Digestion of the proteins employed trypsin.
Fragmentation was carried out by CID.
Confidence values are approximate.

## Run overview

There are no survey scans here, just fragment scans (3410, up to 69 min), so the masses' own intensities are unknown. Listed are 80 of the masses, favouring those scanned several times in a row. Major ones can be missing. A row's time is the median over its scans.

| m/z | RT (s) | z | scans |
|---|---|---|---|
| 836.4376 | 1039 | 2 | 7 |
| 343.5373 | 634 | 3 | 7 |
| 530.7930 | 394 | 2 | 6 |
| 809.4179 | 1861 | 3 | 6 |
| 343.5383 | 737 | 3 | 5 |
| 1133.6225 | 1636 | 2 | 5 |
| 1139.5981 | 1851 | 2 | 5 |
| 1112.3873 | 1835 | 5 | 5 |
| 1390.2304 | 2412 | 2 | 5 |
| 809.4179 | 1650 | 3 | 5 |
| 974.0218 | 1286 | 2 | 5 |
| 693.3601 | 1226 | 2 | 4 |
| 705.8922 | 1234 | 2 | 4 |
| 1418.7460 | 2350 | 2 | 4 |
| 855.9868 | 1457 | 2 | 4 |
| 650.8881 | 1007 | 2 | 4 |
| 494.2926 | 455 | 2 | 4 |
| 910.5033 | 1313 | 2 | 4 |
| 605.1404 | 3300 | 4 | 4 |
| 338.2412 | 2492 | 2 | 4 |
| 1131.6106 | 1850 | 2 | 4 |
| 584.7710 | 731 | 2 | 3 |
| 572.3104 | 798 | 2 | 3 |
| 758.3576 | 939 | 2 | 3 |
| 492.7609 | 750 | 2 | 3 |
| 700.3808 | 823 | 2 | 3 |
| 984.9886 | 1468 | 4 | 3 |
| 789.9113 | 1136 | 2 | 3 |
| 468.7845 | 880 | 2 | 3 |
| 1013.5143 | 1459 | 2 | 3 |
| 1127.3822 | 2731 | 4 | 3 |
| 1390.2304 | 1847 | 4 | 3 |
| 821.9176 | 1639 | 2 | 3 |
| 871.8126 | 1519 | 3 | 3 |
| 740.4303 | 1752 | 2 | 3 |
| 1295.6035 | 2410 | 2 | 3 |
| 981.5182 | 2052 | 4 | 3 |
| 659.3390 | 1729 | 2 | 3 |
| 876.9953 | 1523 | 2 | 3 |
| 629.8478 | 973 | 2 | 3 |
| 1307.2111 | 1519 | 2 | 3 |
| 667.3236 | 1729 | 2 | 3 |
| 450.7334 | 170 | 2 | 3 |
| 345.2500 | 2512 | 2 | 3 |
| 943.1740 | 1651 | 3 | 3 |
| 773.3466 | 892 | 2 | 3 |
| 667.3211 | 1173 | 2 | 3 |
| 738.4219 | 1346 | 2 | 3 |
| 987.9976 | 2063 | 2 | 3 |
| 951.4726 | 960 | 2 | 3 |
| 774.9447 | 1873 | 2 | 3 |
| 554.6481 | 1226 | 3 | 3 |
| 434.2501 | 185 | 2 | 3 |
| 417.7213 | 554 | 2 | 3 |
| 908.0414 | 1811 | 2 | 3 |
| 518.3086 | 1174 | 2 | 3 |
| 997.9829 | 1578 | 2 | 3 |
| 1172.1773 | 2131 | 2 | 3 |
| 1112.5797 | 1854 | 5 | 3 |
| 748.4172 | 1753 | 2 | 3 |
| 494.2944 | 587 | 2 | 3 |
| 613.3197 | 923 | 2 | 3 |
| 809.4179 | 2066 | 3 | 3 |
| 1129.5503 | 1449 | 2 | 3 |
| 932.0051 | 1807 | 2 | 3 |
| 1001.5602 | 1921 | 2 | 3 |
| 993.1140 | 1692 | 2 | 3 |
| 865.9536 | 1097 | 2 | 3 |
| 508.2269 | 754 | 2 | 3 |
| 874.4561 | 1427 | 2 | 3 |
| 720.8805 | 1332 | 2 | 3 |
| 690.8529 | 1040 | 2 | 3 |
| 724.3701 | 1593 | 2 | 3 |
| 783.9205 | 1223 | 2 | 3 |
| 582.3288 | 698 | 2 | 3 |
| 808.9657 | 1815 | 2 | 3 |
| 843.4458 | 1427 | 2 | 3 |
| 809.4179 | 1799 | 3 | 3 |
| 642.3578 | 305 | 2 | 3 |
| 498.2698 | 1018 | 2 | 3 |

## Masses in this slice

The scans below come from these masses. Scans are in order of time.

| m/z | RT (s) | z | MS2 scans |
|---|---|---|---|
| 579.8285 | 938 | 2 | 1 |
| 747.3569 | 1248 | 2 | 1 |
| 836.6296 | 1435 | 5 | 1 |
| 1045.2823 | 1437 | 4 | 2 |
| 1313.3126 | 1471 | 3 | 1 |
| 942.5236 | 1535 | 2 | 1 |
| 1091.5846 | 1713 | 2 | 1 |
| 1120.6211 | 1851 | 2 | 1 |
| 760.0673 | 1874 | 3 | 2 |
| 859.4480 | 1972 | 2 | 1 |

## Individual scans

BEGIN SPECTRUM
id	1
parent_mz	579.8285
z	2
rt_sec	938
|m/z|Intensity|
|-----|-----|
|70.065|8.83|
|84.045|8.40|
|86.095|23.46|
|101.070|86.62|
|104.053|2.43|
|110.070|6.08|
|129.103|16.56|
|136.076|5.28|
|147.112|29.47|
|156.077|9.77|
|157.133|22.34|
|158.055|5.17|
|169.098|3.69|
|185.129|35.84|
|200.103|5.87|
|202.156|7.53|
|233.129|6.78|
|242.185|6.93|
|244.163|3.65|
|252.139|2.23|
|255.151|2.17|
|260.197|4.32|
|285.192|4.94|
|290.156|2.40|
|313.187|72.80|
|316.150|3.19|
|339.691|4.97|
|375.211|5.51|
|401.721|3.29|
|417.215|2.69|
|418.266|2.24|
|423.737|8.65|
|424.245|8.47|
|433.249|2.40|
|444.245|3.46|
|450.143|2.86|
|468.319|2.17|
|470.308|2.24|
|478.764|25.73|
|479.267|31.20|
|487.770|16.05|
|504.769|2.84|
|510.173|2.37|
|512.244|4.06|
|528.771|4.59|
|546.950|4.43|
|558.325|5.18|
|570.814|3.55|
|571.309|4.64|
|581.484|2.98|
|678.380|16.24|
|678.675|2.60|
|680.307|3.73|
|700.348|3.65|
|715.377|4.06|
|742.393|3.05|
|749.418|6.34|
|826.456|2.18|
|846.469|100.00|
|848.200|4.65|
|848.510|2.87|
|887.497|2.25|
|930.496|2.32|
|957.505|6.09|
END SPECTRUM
Peptide call: LAQPAPYSAIK
Confidence: near certain, 99%
Annotated peaks: [(147.112, "y1"), (260.197, "y2"), (418.266, "y4"), (678.380, "y6"), (339.691, "y6++"), (749.418, "y7"), (375.211, "y7++"), (846.469, "y8"), (423.737, "y8++"), (487.770, "y9++"), (185.129, "b2"), (313.187, "b3"), (129.103, "y1-H2O"), (242.185, "y2-H2O"), (957.505, "y9-NH3"), (478.764, "y9-H2O++"), (157.133, "a2"), (285.192, "a3"), (571.309, "parent-NH3++"), (169.098, "internal-PA"), (200.103, "internal-AQ"), (70.065, "imm P"), (84.045, "imm Q-NH3"), (86.095, "imm L/I"), (101.070, "imm Q"), (136.076, "imm Y"), (479.267, "y9-H2O++ iso1")]

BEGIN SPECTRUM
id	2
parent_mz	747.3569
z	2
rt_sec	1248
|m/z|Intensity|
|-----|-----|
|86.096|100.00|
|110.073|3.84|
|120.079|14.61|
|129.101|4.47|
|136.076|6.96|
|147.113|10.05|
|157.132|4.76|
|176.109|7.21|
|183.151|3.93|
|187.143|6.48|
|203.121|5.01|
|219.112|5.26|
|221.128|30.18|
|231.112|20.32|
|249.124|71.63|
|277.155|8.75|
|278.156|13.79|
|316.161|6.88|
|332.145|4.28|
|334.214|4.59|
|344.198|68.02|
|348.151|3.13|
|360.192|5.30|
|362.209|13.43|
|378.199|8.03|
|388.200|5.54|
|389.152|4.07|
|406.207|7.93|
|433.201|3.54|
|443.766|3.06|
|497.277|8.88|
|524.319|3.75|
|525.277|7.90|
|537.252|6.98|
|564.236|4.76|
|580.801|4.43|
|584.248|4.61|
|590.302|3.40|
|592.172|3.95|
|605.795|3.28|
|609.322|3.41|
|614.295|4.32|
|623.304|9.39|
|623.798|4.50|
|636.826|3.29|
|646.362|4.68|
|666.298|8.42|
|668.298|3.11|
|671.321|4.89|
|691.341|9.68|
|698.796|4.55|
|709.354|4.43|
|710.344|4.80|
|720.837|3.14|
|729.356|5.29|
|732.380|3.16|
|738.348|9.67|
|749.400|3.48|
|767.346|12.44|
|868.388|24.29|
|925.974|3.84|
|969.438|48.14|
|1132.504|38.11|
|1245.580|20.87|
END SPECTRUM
Peptide call: FTIYTTTEMQMK
Confidence: near certain, 99%
Annotated peaks: [(147.113, "y1"), (278.156, "y2"), (406.207, "y3"), (537.252, "y4"), (666.298, "y5"), (767.346, "y6"), (868.388, "y7"), (969.438, "y8"), (1132.504, "y9"), (1245.580, "y10"), (623.304, "y10++"), (249.124, "b2"), (362.209, "b3"), (525.277, "b4"), (388.200, "y3-H2O"), (614.295, "y10-H2O++"), (231.112, "b2-H2O"), (344.198, "b3-H2O"), (709.354, "b6-H2O"), (221.128, "a2"), (334.214, "a3"), (497.277, "a4"), (738.348, "parent-H2O++"), (277.155, "internal-IY"), (332.145, "internal-TTE"), (389.152, "internal-EMQ"), (86.096, "imm L/I"), (120.079, "imm F"), (136.076, "imm Y")]

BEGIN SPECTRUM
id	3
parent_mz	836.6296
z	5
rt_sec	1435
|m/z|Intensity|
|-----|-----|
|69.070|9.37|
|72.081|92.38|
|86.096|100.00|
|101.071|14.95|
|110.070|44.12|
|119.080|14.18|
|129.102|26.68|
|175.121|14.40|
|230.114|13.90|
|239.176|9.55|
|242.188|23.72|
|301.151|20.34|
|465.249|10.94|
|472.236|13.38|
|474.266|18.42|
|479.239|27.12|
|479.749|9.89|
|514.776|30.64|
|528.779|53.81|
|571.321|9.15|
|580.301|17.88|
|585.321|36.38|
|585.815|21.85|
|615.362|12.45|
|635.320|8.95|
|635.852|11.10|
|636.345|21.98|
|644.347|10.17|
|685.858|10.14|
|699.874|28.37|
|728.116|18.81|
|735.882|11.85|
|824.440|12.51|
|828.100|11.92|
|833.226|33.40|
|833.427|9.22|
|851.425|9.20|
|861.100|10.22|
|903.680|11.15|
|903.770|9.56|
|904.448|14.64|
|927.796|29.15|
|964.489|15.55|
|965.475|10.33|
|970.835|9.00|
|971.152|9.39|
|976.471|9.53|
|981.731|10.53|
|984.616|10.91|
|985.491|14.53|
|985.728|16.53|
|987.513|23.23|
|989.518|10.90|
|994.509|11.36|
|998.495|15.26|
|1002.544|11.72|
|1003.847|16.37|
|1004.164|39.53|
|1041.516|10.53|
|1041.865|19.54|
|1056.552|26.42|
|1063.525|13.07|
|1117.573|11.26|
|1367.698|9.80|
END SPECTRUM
Peptide call: IKYTHNEAVITQAEVEEVHQFTPFHEITGGNAIVEAR isolated at M+1
Confidence: toss-up, 45%
Runners-up: IKYTHNEAVITQAEVEEVHQFTPFHEITGGN[+0.9840]AIVEAR [long shot, 10%]; IKYTHNEAVITQAEVEEVHQ[+0.9840]FTPFHEITGGNAIVEAR [long shot, 10%]; other [long shot, 35%]
Annotated peaks (top candidate): [(175.121, "y1"), (474.266, "y4"), (987.513, "y10"), (903.770, "y24+++"), (1003.847, "y27+++"), (1041.516, "y28+++"), (242.188, "b2"), (479.239, "b8++"), (1056.552, "b9"), (528.779, "b9++"), (585.321, "b10++"), (635.852, "b11++"), (699.874, "b12++"), (985.491, "y18-NH3++"), (230.114, "internal-TQ"), (301.151, "internal-TQA"), (72.081, "imm V"), (86.096, "imm L/I"), (101.071, "imm Q"), (110.070, "imm H")]

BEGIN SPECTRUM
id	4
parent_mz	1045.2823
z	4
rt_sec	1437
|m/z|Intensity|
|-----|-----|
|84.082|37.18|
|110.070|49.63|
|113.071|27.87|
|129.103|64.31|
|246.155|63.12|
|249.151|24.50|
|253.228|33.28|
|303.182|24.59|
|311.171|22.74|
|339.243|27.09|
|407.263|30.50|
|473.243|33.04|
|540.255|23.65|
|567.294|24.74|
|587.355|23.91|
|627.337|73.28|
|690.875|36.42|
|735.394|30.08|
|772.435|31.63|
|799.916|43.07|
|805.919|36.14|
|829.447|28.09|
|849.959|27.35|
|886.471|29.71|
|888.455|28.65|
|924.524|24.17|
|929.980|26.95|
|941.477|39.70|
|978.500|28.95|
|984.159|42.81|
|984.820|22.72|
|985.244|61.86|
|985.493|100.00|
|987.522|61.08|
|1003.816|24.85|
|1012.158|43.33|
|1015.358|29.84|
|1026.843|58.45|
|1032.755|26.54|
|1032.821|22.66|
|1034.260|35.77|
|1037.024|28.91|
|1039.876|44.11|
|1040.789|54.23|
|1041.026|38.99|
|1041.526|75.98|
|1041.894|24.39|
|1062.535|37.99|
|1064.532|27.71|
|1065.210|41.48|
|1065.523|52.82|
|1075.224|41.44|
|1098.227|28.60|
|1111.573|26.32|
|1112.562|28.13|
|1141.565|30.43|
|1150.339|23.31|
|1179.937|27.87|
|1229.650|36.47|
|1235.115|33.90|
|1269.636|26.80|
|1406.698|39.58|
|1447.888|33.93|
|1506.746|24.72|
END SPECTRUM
Peptide call: IKYTHNEAVITQAEVEEVHQFTPFHEITGGNAIVEAR
Confidence: very likely, 90%
Annotated peaks: [(246.155, "y2"), (587.355, "y5"), (772.435, "y7"), (829.447, "y8"), (886.471, "y9"), (987.522, "y10"), (1229.650, "y12"), (805.919, "y15++"), (929.980, "y17++"), (1062.535, "y19++"), (1003.816, "y27+++"), (1041.526, "y28+++"), (735.394, "b13++"), (799.916, "b14++"), (978.500, "b17++"), (1406.698, "b24++"), (1026.843, "b26+++"), (1064.532, "b27+++"), (1098.227, "b28+++"), (985.493, "y18-NH3++"), (627.337, "b11-NH3++"), (690.875, "b12-H2O++"), (1040.789, "parent-H2O++++"), (1041.026, "parent-NH3++++"), (84.082, "imm K-NH3"), (110.070, "imm H")]

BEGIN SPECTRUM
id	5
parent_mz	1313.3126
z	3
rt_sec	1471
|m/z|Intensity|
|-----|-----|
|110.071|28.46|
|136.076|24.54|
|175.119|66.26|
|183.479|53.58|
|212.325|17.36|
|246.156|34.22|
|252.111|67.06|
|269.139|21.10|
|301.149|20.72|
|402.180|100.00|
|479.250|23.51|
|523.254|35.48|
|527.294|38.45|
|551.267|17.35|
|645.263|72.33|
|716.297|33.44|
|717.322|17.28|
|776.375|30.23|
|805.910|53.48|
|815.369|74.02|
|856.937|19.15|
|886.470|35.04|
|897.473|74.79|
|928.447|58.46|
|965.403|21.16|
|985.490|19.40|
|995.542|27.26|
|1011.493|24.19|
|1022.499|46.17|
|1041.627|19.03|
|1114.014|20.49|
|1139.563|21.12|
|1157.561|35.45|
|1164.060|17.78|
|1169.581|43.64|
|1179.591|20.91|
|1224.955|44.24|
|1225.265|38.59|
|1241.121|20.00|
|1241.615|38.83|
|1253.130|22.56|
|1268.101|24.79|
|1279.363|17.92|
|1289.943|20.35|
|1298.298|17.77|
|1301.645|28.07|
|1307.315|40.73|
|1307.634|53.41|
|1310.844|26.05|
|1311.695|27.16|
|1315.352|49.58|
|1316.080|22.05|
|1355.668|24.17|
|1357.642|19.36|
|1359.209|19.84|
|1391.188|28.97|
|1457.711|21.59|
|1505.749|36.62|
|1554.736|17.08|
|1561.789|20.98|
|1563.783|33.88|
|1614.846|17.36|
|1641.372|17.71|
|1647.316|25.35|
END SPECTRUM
Against scan 4, this peptide measures about 240.18 Da lighter. Shared peaks include that scan's y2, y9 and y15++.
Peptide call: YTHNEAVITQAEVEEVHQ[+0.9840]FTPFHEITGGNAIVEAR
Confidence: toss-up, 50%
Runners-up: YTHNEAVITQAEVEEVHQFTPFHEITGGNAIVEAR isolated at M+1 [long shot, 20%]; other [long shot, 30%]
A deamidated peptide is hard to tell from a heavier isotope of the unmodified one.
Annotated peaks (top candidate): [(175.119, "y1"), (246.156, "y2"), (886.470, "y9"), (805.910, "y15++"), (1241.615, "y22++"), (1355.668, "y24++"), (1391.188, "y25++"), (1505.749, "y27++"), (1647.316, "y30++"), (1225.265, "y33+++"), (402.180, "b3"), (645.263, "b5"), (716.297, "b6"), (815.369, "b7"), (928.447, "b8"), (1157.561, "b10"), (1357.642, "b12"), (1114.014, "b19++"), (985.490, "y18-H2O++"), (1011.493, "b9-H2O"), (1139.563, "b10-H2O"), (1307.315, "parent-H2O+++"), (1307.634, "parent-NH3+++"), (252.111, "internal-HN"), (301.149, "internal-TQA"), (110.071, "imm H"), (136.076, "imm Y")]

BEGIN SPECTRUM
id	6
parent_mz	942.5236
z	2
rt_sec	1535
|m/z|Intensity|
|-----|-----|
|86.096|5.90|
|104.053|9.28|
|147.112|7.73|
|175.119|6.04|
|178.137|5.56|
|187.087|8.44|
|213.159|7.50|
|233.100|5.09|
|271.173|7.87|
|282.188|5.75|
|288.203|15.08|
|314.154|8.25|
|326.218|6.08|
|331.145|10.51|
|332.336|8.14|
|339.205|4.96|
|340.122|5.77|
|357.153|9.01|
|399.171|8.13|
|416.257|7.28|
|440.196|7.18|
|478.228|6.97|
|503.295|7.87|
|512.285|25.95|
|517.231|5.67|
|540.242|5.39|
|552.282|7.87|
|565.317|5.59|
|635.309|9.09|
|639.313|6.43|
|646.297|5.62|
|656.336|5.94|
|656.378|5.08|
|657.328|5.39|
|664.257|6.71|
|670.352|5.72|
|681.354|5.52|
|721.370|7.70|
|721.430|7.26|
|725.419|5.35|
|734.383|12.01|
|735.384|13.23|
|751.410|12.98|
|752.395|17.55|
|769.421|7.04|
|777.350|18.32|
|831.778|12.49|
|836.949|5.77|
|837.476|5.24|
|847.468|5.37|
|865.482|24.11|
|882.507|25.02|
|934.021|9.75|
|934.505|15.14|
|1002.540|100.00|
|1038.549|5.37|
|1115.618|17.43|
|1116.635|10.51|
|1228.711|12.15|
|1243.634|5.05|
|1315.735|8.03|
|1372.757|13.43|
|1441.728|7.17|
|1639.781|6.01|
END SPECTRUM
Peptide call: VLNNAGSLIPTMAVSQLR
Confidence: near certain, 99%
Annotated peaks: [(175.119, "y1"), (288.203, "y2"), (416.257, "y3"), (503.295, "y4"), (1002.540, "y9"), (1115.618, "y10"), (1228.711, "y11"), (1315.735, "y12"), (1372.757, "y13"), (213.159, "b2"), (512.285, "b5"), (656.336, "b7"), (769.421, "b8"), (882.507, "b9"), (271.173, "y2-NH3"), (656.378, "y6-NH3"), (552.282, "b6-NH3"), (639.313, "b7-NH3"), (751.410, "b8-H2O"), (752.395, "b8-NH3"), (865.482, "b9-NH3"), (934.021, "parent-NH3++"), (357.153, "internal-NNAG"), (86.096, "imm L/I"), (104.053, "imm M")]

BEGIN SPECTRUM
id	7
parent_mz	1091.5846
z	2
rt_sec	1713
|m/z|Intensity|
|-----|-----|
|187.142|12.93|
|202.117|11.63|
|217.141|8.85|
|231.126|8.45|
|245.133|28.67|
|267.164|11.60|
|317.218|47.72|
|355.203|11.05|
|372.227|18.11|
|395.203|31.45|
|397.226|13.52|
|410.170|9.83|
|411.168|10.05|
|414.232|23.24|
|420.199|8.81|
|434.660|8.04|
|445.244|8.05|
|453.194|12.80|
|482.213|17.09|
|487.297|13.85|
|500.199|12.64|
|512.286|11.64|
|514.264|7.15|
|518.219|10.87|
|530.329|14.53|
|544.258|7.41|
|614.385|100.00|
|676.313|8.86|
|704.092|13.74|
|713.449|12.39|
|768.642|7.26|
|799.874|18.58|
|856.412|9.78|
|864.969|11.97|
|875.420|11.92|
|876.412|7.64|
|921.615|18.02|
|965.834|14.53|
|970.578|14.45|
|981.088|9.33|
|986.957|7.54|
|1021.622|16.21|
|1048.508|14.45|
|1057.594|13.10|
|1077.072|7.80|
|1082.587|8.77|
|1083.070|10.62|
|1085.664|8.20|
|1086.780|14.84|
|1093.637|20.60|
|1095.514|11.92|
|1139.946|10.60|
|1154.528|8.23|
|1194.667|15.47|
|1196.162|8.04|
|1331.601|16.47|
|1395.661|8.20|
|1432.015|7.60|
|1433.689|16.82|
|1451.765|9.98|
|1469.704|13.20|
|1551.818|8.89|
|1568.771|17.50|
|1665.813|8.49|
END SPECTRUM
Peptide call: MLISSEDVLHSWAVPSLGLK
Confidence: near certain, 99%
Annotated peaks: [(317.218, "y3"), (614.385, "y6"), (713.449, "y7"), (970.578, "y9"), (1057.594, "y10"), (1194.667, "y11"), (245.133, "b2"), (445.244, "b4"), (875.420, "b8"), (1469.704, "b13"), (1568.771, "b14"), (1665.813, "b15"), (514.264, "b5-H2O"), (217.141, "a2"), (1082.587, "parent-H2O++"), (1083.070, "parent-NH3++"), (482.213, "internal-HSWA")]

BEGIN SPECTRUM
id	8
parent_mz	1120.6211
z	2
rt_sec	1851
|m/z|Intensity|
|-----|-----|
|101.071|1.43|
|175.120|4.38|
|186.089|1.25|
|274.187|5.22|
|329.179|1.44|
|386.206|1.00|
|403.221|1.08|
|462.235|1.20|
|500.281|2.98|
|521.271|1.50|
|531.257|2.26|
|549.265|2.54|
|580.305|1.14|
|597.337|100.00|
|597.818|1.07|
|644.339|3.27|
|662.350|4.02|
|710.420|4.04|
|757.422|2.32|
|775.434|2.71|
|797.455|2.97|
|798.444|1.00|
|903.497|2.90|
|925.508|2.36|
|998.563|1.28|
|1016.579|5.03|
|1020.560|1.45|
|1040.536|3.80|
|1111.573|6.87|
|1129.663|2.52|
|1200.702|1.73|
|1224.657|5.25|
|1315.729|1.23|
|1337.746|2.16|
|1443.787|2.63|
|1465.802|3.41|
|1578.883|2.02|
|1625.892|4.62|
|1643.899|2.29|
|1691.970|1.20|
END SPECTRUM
Peptide call: TVQGYLIQILADQSLPPEVR
Confidence: near certain, 99%
Annotated peaks: [(175.120, "y1"), (274.187, "y2"), (500.281, "y4"), (597.337, "y5"), (710.420, "y6"), (797.455, "y7"), (925.508, "y8"), (1040.536, "y9"), (1111.573, "y10"), (1224.657, "y11"), (1337.746, "y12"), (1465.802, "y13"), (1578.883, "y14"), (1691.970, "y15"), (1020.560, "y18++"), (329.179, "b3"), (386.206, "b4"), (549.265, "b5"), (662.350, "b6"), (775.434, "b7"), (903.497, "b8"), (1016.579, "b9"), (1129.663, "b10"), (1200.702, "b11"), (1315.729, "b12"), (1443.787, "b13"), (1643.899, "b15"), (580.305, "y5-NH3"), (531.257, "b5-H2O"), (644.339, "b6-H2O"), (757.422, "b7-H2O"), (998.563, "b9-H2O"), (1625.892, "b15-H2O"), (521.271, "a5"), (186.089, "internal-QG"), (462.235, "internal-QGYL"), (101.071, "imm Q")]

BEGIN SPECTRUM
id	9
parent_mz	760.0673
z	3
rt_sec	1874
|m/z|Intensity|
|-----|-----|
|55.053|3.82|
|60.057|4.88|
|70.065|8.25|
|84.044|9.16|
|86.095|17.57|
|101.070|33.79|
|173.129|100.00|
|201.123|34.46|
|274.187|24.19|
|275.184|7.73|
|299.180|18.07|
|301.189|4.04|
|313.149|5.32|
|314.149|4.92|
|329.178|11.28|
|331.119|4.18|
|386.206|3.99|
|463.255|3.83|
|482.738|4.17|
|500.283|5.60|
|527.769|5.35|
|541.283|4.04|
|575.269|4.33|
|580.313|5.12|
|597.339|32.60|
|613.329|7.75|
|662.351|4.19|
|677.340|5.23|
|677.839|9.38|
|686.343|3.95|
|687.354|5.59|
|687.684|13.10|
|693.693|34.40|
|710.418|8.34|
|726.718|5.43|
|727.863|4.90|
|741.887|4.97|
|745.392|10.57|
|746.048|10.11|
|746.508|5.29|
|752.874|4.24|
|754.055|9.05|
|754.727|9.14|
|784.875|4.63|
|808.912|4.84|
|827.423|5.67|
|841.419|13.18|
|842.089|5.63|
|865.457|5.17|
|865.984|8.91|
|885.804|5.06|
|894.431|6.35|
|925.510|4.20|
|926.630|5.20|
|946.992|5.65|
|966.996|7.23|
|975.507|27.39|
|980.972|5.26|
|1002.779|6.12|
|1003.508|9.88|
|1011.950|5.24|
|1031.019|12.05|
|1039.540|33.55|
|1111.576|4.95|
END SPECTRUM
Against scan 8, this peptide measures about 37.95 Da heavier. The peaks in common include that scan's b3, b4, b6, y2, y4, y5, y6 and y8. Moved by the same mass, divided by the ion's charge: scan 8's y18++ to 1039.540.
Peptide call: TVQGYLIQILADQSLPPEVR, carrying a calcium ion in place of two protons (+37.947 Da) at an undetermined site
Confidence: very likely, 90%
Annotated peaks: [(274.187, "y2"), (500.283, "y4"), (597.339, "y5"), (710.418, "y6"), (925.510, "y8"), (463.255, "y8++"), (575.269, "y10++"), (808.912, "y14++"), (865.457, "y15++"), (946.992, "y16++"), (975.507, "y17++"), (1039.540, "y18++"), (201.123, "b2"), (329.178, "b3"), (386.206, "b4"), (662.351, "b6"), (580.313, "y5-NH3"), (966.996, "y17-NH3++"), (1031.019, "y18-NH3++"), (173.129, "a2"), (301.189, "a3"), (754.055, "parent-H2O+++"), (70.065, "imm P"), (84.044, "imm E-H2O"), (86.095, "imm L/I"), (101.070, "imm Q")]

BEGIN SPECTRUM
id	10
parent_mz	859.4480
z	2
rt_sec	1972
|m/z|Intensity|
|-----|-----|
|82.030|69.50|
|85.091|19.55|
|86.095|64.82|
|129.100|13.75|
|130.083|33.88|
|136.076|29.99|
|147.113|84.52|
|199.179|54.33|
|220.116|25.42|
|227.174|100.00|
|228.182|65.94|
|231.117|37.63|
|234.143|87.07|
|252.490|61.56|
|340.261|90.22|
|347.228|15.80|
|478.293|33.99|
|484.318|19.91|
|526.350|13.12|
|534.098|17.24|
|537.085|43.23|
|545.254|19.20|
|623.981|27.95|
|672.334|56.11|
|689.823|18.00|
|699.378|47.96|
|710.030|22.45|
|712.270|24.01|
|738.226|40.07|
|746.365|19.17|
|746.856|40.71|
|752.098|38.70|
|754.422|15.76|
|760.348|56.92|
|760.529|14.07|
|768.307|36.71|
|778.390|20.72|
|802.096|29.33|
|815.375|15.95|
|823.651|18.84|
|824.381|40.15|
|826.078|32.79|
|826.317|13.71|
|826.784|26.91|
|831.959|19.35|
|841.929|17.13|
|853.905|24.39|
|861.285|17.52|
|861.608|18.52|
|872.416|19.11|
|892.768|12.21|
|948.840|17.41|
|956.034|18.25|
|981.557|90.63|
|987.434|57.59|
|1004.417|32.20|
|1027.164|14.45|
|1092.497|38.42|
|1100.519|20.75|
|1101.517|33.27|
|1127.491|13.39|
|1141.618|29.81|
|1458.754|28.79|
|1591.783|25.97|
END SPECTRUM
Peptide call: ILLMFLDIC[+57.0215]TELSK and a sodium ion in place of a proton (+21.982 Da), position not fixed by the fragments
Confidence: very likely, 90%
Annotated peaks: [(147.113, "y1"), (234.143, "y2"), (347.228, "y3"), (872.416, "y7"), (987.434, "y8"), (1100.519, "y9"), (689.823, "y11++"), (746.365, "y12++"), (227.174, "b2"), (340.261, "b3"), (199.179, "a2"), (86.095, "imm L/I")]

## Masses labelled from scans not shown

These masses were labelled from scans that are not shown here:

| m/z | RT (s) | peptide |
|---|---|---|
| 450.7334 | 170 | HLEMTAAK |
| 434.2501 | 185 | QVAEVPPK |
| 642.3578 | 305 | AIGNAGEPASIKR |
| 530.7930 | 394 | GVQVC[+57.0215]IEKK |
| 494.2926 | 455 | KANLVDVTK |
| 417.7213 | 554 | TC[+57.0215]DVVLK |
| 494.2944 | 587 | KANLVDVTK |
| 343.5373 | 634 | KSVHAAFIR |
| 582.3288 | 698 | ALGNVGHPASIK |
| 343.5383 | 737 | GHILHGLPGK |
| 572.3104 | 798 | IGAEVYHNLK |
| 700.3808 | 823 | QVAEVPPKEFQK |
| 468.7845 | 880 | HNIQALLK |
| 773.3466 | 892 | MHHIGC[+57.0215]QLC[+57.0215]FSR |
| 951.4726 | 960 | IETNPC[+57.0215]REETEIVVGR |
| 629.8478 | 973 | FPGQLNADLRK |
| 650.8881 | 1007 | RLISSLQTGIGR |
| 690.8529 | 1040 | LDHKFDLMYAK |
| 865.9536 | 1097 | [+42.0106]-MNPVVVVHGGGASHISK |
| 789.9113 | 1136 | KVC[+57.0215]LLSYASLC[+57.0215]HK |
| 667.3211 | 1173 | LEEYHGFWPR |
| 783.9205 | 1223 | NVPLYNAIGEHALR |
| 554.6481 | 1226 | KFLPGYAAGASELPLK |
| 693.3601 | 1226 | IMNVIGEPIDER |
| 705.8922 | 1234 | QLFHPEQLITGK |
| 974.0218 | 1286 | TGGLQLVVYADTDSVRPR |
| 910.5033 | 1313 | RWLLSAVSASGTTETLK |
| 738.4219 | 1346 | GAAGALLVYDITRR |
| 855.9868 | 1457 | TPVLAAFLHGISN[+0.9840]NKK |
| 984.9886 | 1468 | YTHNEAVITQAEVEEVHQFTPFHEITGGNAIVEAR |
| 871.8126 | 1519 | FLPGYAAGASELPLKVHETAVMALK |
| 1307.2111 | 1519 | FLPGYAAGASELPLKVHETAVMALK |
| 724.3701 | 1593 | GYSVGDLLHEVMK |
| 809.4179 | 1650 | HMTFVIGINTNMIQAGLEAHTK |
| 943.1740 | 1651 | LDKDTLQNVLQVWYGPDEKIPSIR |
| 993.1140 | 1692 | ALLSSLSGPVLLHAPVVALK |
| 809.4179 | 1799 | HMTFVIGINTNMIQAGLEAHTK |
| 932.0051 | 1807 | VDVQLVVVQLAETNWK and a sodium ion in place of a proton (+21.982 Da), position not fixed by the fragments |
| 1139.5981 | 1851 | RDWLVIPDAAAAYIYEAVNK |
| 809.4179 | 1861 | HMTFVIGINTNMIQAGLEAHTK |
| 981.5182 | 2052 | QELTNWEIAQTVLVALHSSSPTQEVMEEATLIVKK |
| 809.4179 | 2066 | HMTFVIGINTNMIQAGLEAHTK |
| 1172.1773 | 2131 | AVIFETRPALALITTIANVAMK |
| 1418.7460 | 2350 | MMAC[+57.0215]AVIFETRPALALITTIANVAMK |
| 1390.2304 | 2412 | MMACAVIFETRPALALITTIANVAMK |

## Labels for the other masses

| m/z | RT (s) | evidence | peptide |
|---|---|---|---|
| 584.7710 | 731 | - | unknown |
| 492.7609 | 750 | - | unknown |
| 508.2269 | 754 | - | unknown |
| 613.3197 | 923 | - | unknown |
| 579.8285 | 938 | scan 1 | LAQPAPYSAIK |
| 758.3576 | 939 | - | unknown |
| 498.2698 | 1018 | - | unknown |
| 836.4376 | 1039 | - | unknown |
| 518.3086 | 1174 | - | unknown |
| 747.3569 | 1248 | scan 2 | FTIYTTTEMQMK |
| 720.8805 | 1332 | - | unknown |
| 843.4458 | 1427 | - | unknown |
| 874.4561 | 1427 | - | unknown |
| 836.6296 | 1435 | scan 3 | IKYTHNEAVITQAEVEEVHQFTPFHEITGGNAIVEAR isolated at M+1 (only a guess) |
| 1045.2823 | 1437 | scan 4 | IKYTHNEAVITQAEVEEVHQFTPFHEITGGNAIVEAR |
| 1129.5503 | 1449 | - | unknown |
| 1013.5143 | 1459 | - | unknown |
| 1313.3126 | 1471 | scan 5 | YTHNEAVITQAEVEEVHQ[+0.9840]FTPFHEITGGNAIVEAR (uncertain) |
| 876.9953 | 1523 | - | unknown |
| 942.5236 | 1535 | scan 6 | VLNNAGSLIPTMAVSQLR |
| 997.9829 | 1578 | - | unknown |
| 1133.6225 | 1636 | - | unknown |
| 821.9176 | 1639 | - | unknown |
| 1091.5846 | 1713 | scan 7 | MLISSEDVLHSWAVPSLGLK |
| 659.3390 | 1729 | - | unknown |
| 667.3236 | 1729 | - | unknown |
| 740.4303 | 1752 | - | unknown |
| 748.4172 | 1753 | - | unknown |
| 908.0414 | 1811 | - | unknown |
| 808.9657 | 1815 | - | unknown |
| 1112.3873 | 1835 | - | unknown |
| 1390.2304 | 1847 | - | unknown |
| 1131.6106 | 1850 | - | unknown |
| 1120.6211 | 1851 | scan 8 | TVQGYLIQILADQSLPPEVR |
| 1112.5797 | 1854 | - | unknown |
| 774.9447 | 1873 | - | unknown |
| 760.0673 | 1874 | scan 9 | TVQGYLIQILADQSLPPEVR, carrying a calcium ion in place of two protons (+37.947 Da) at an undetermined site |
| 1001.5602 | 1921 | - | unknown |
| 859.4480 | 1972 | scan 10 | ILLMFLDIC[+57.0215]TELSK, carrying a sodium ion in place of a proton (+21.982 Da) at an undetermined site |
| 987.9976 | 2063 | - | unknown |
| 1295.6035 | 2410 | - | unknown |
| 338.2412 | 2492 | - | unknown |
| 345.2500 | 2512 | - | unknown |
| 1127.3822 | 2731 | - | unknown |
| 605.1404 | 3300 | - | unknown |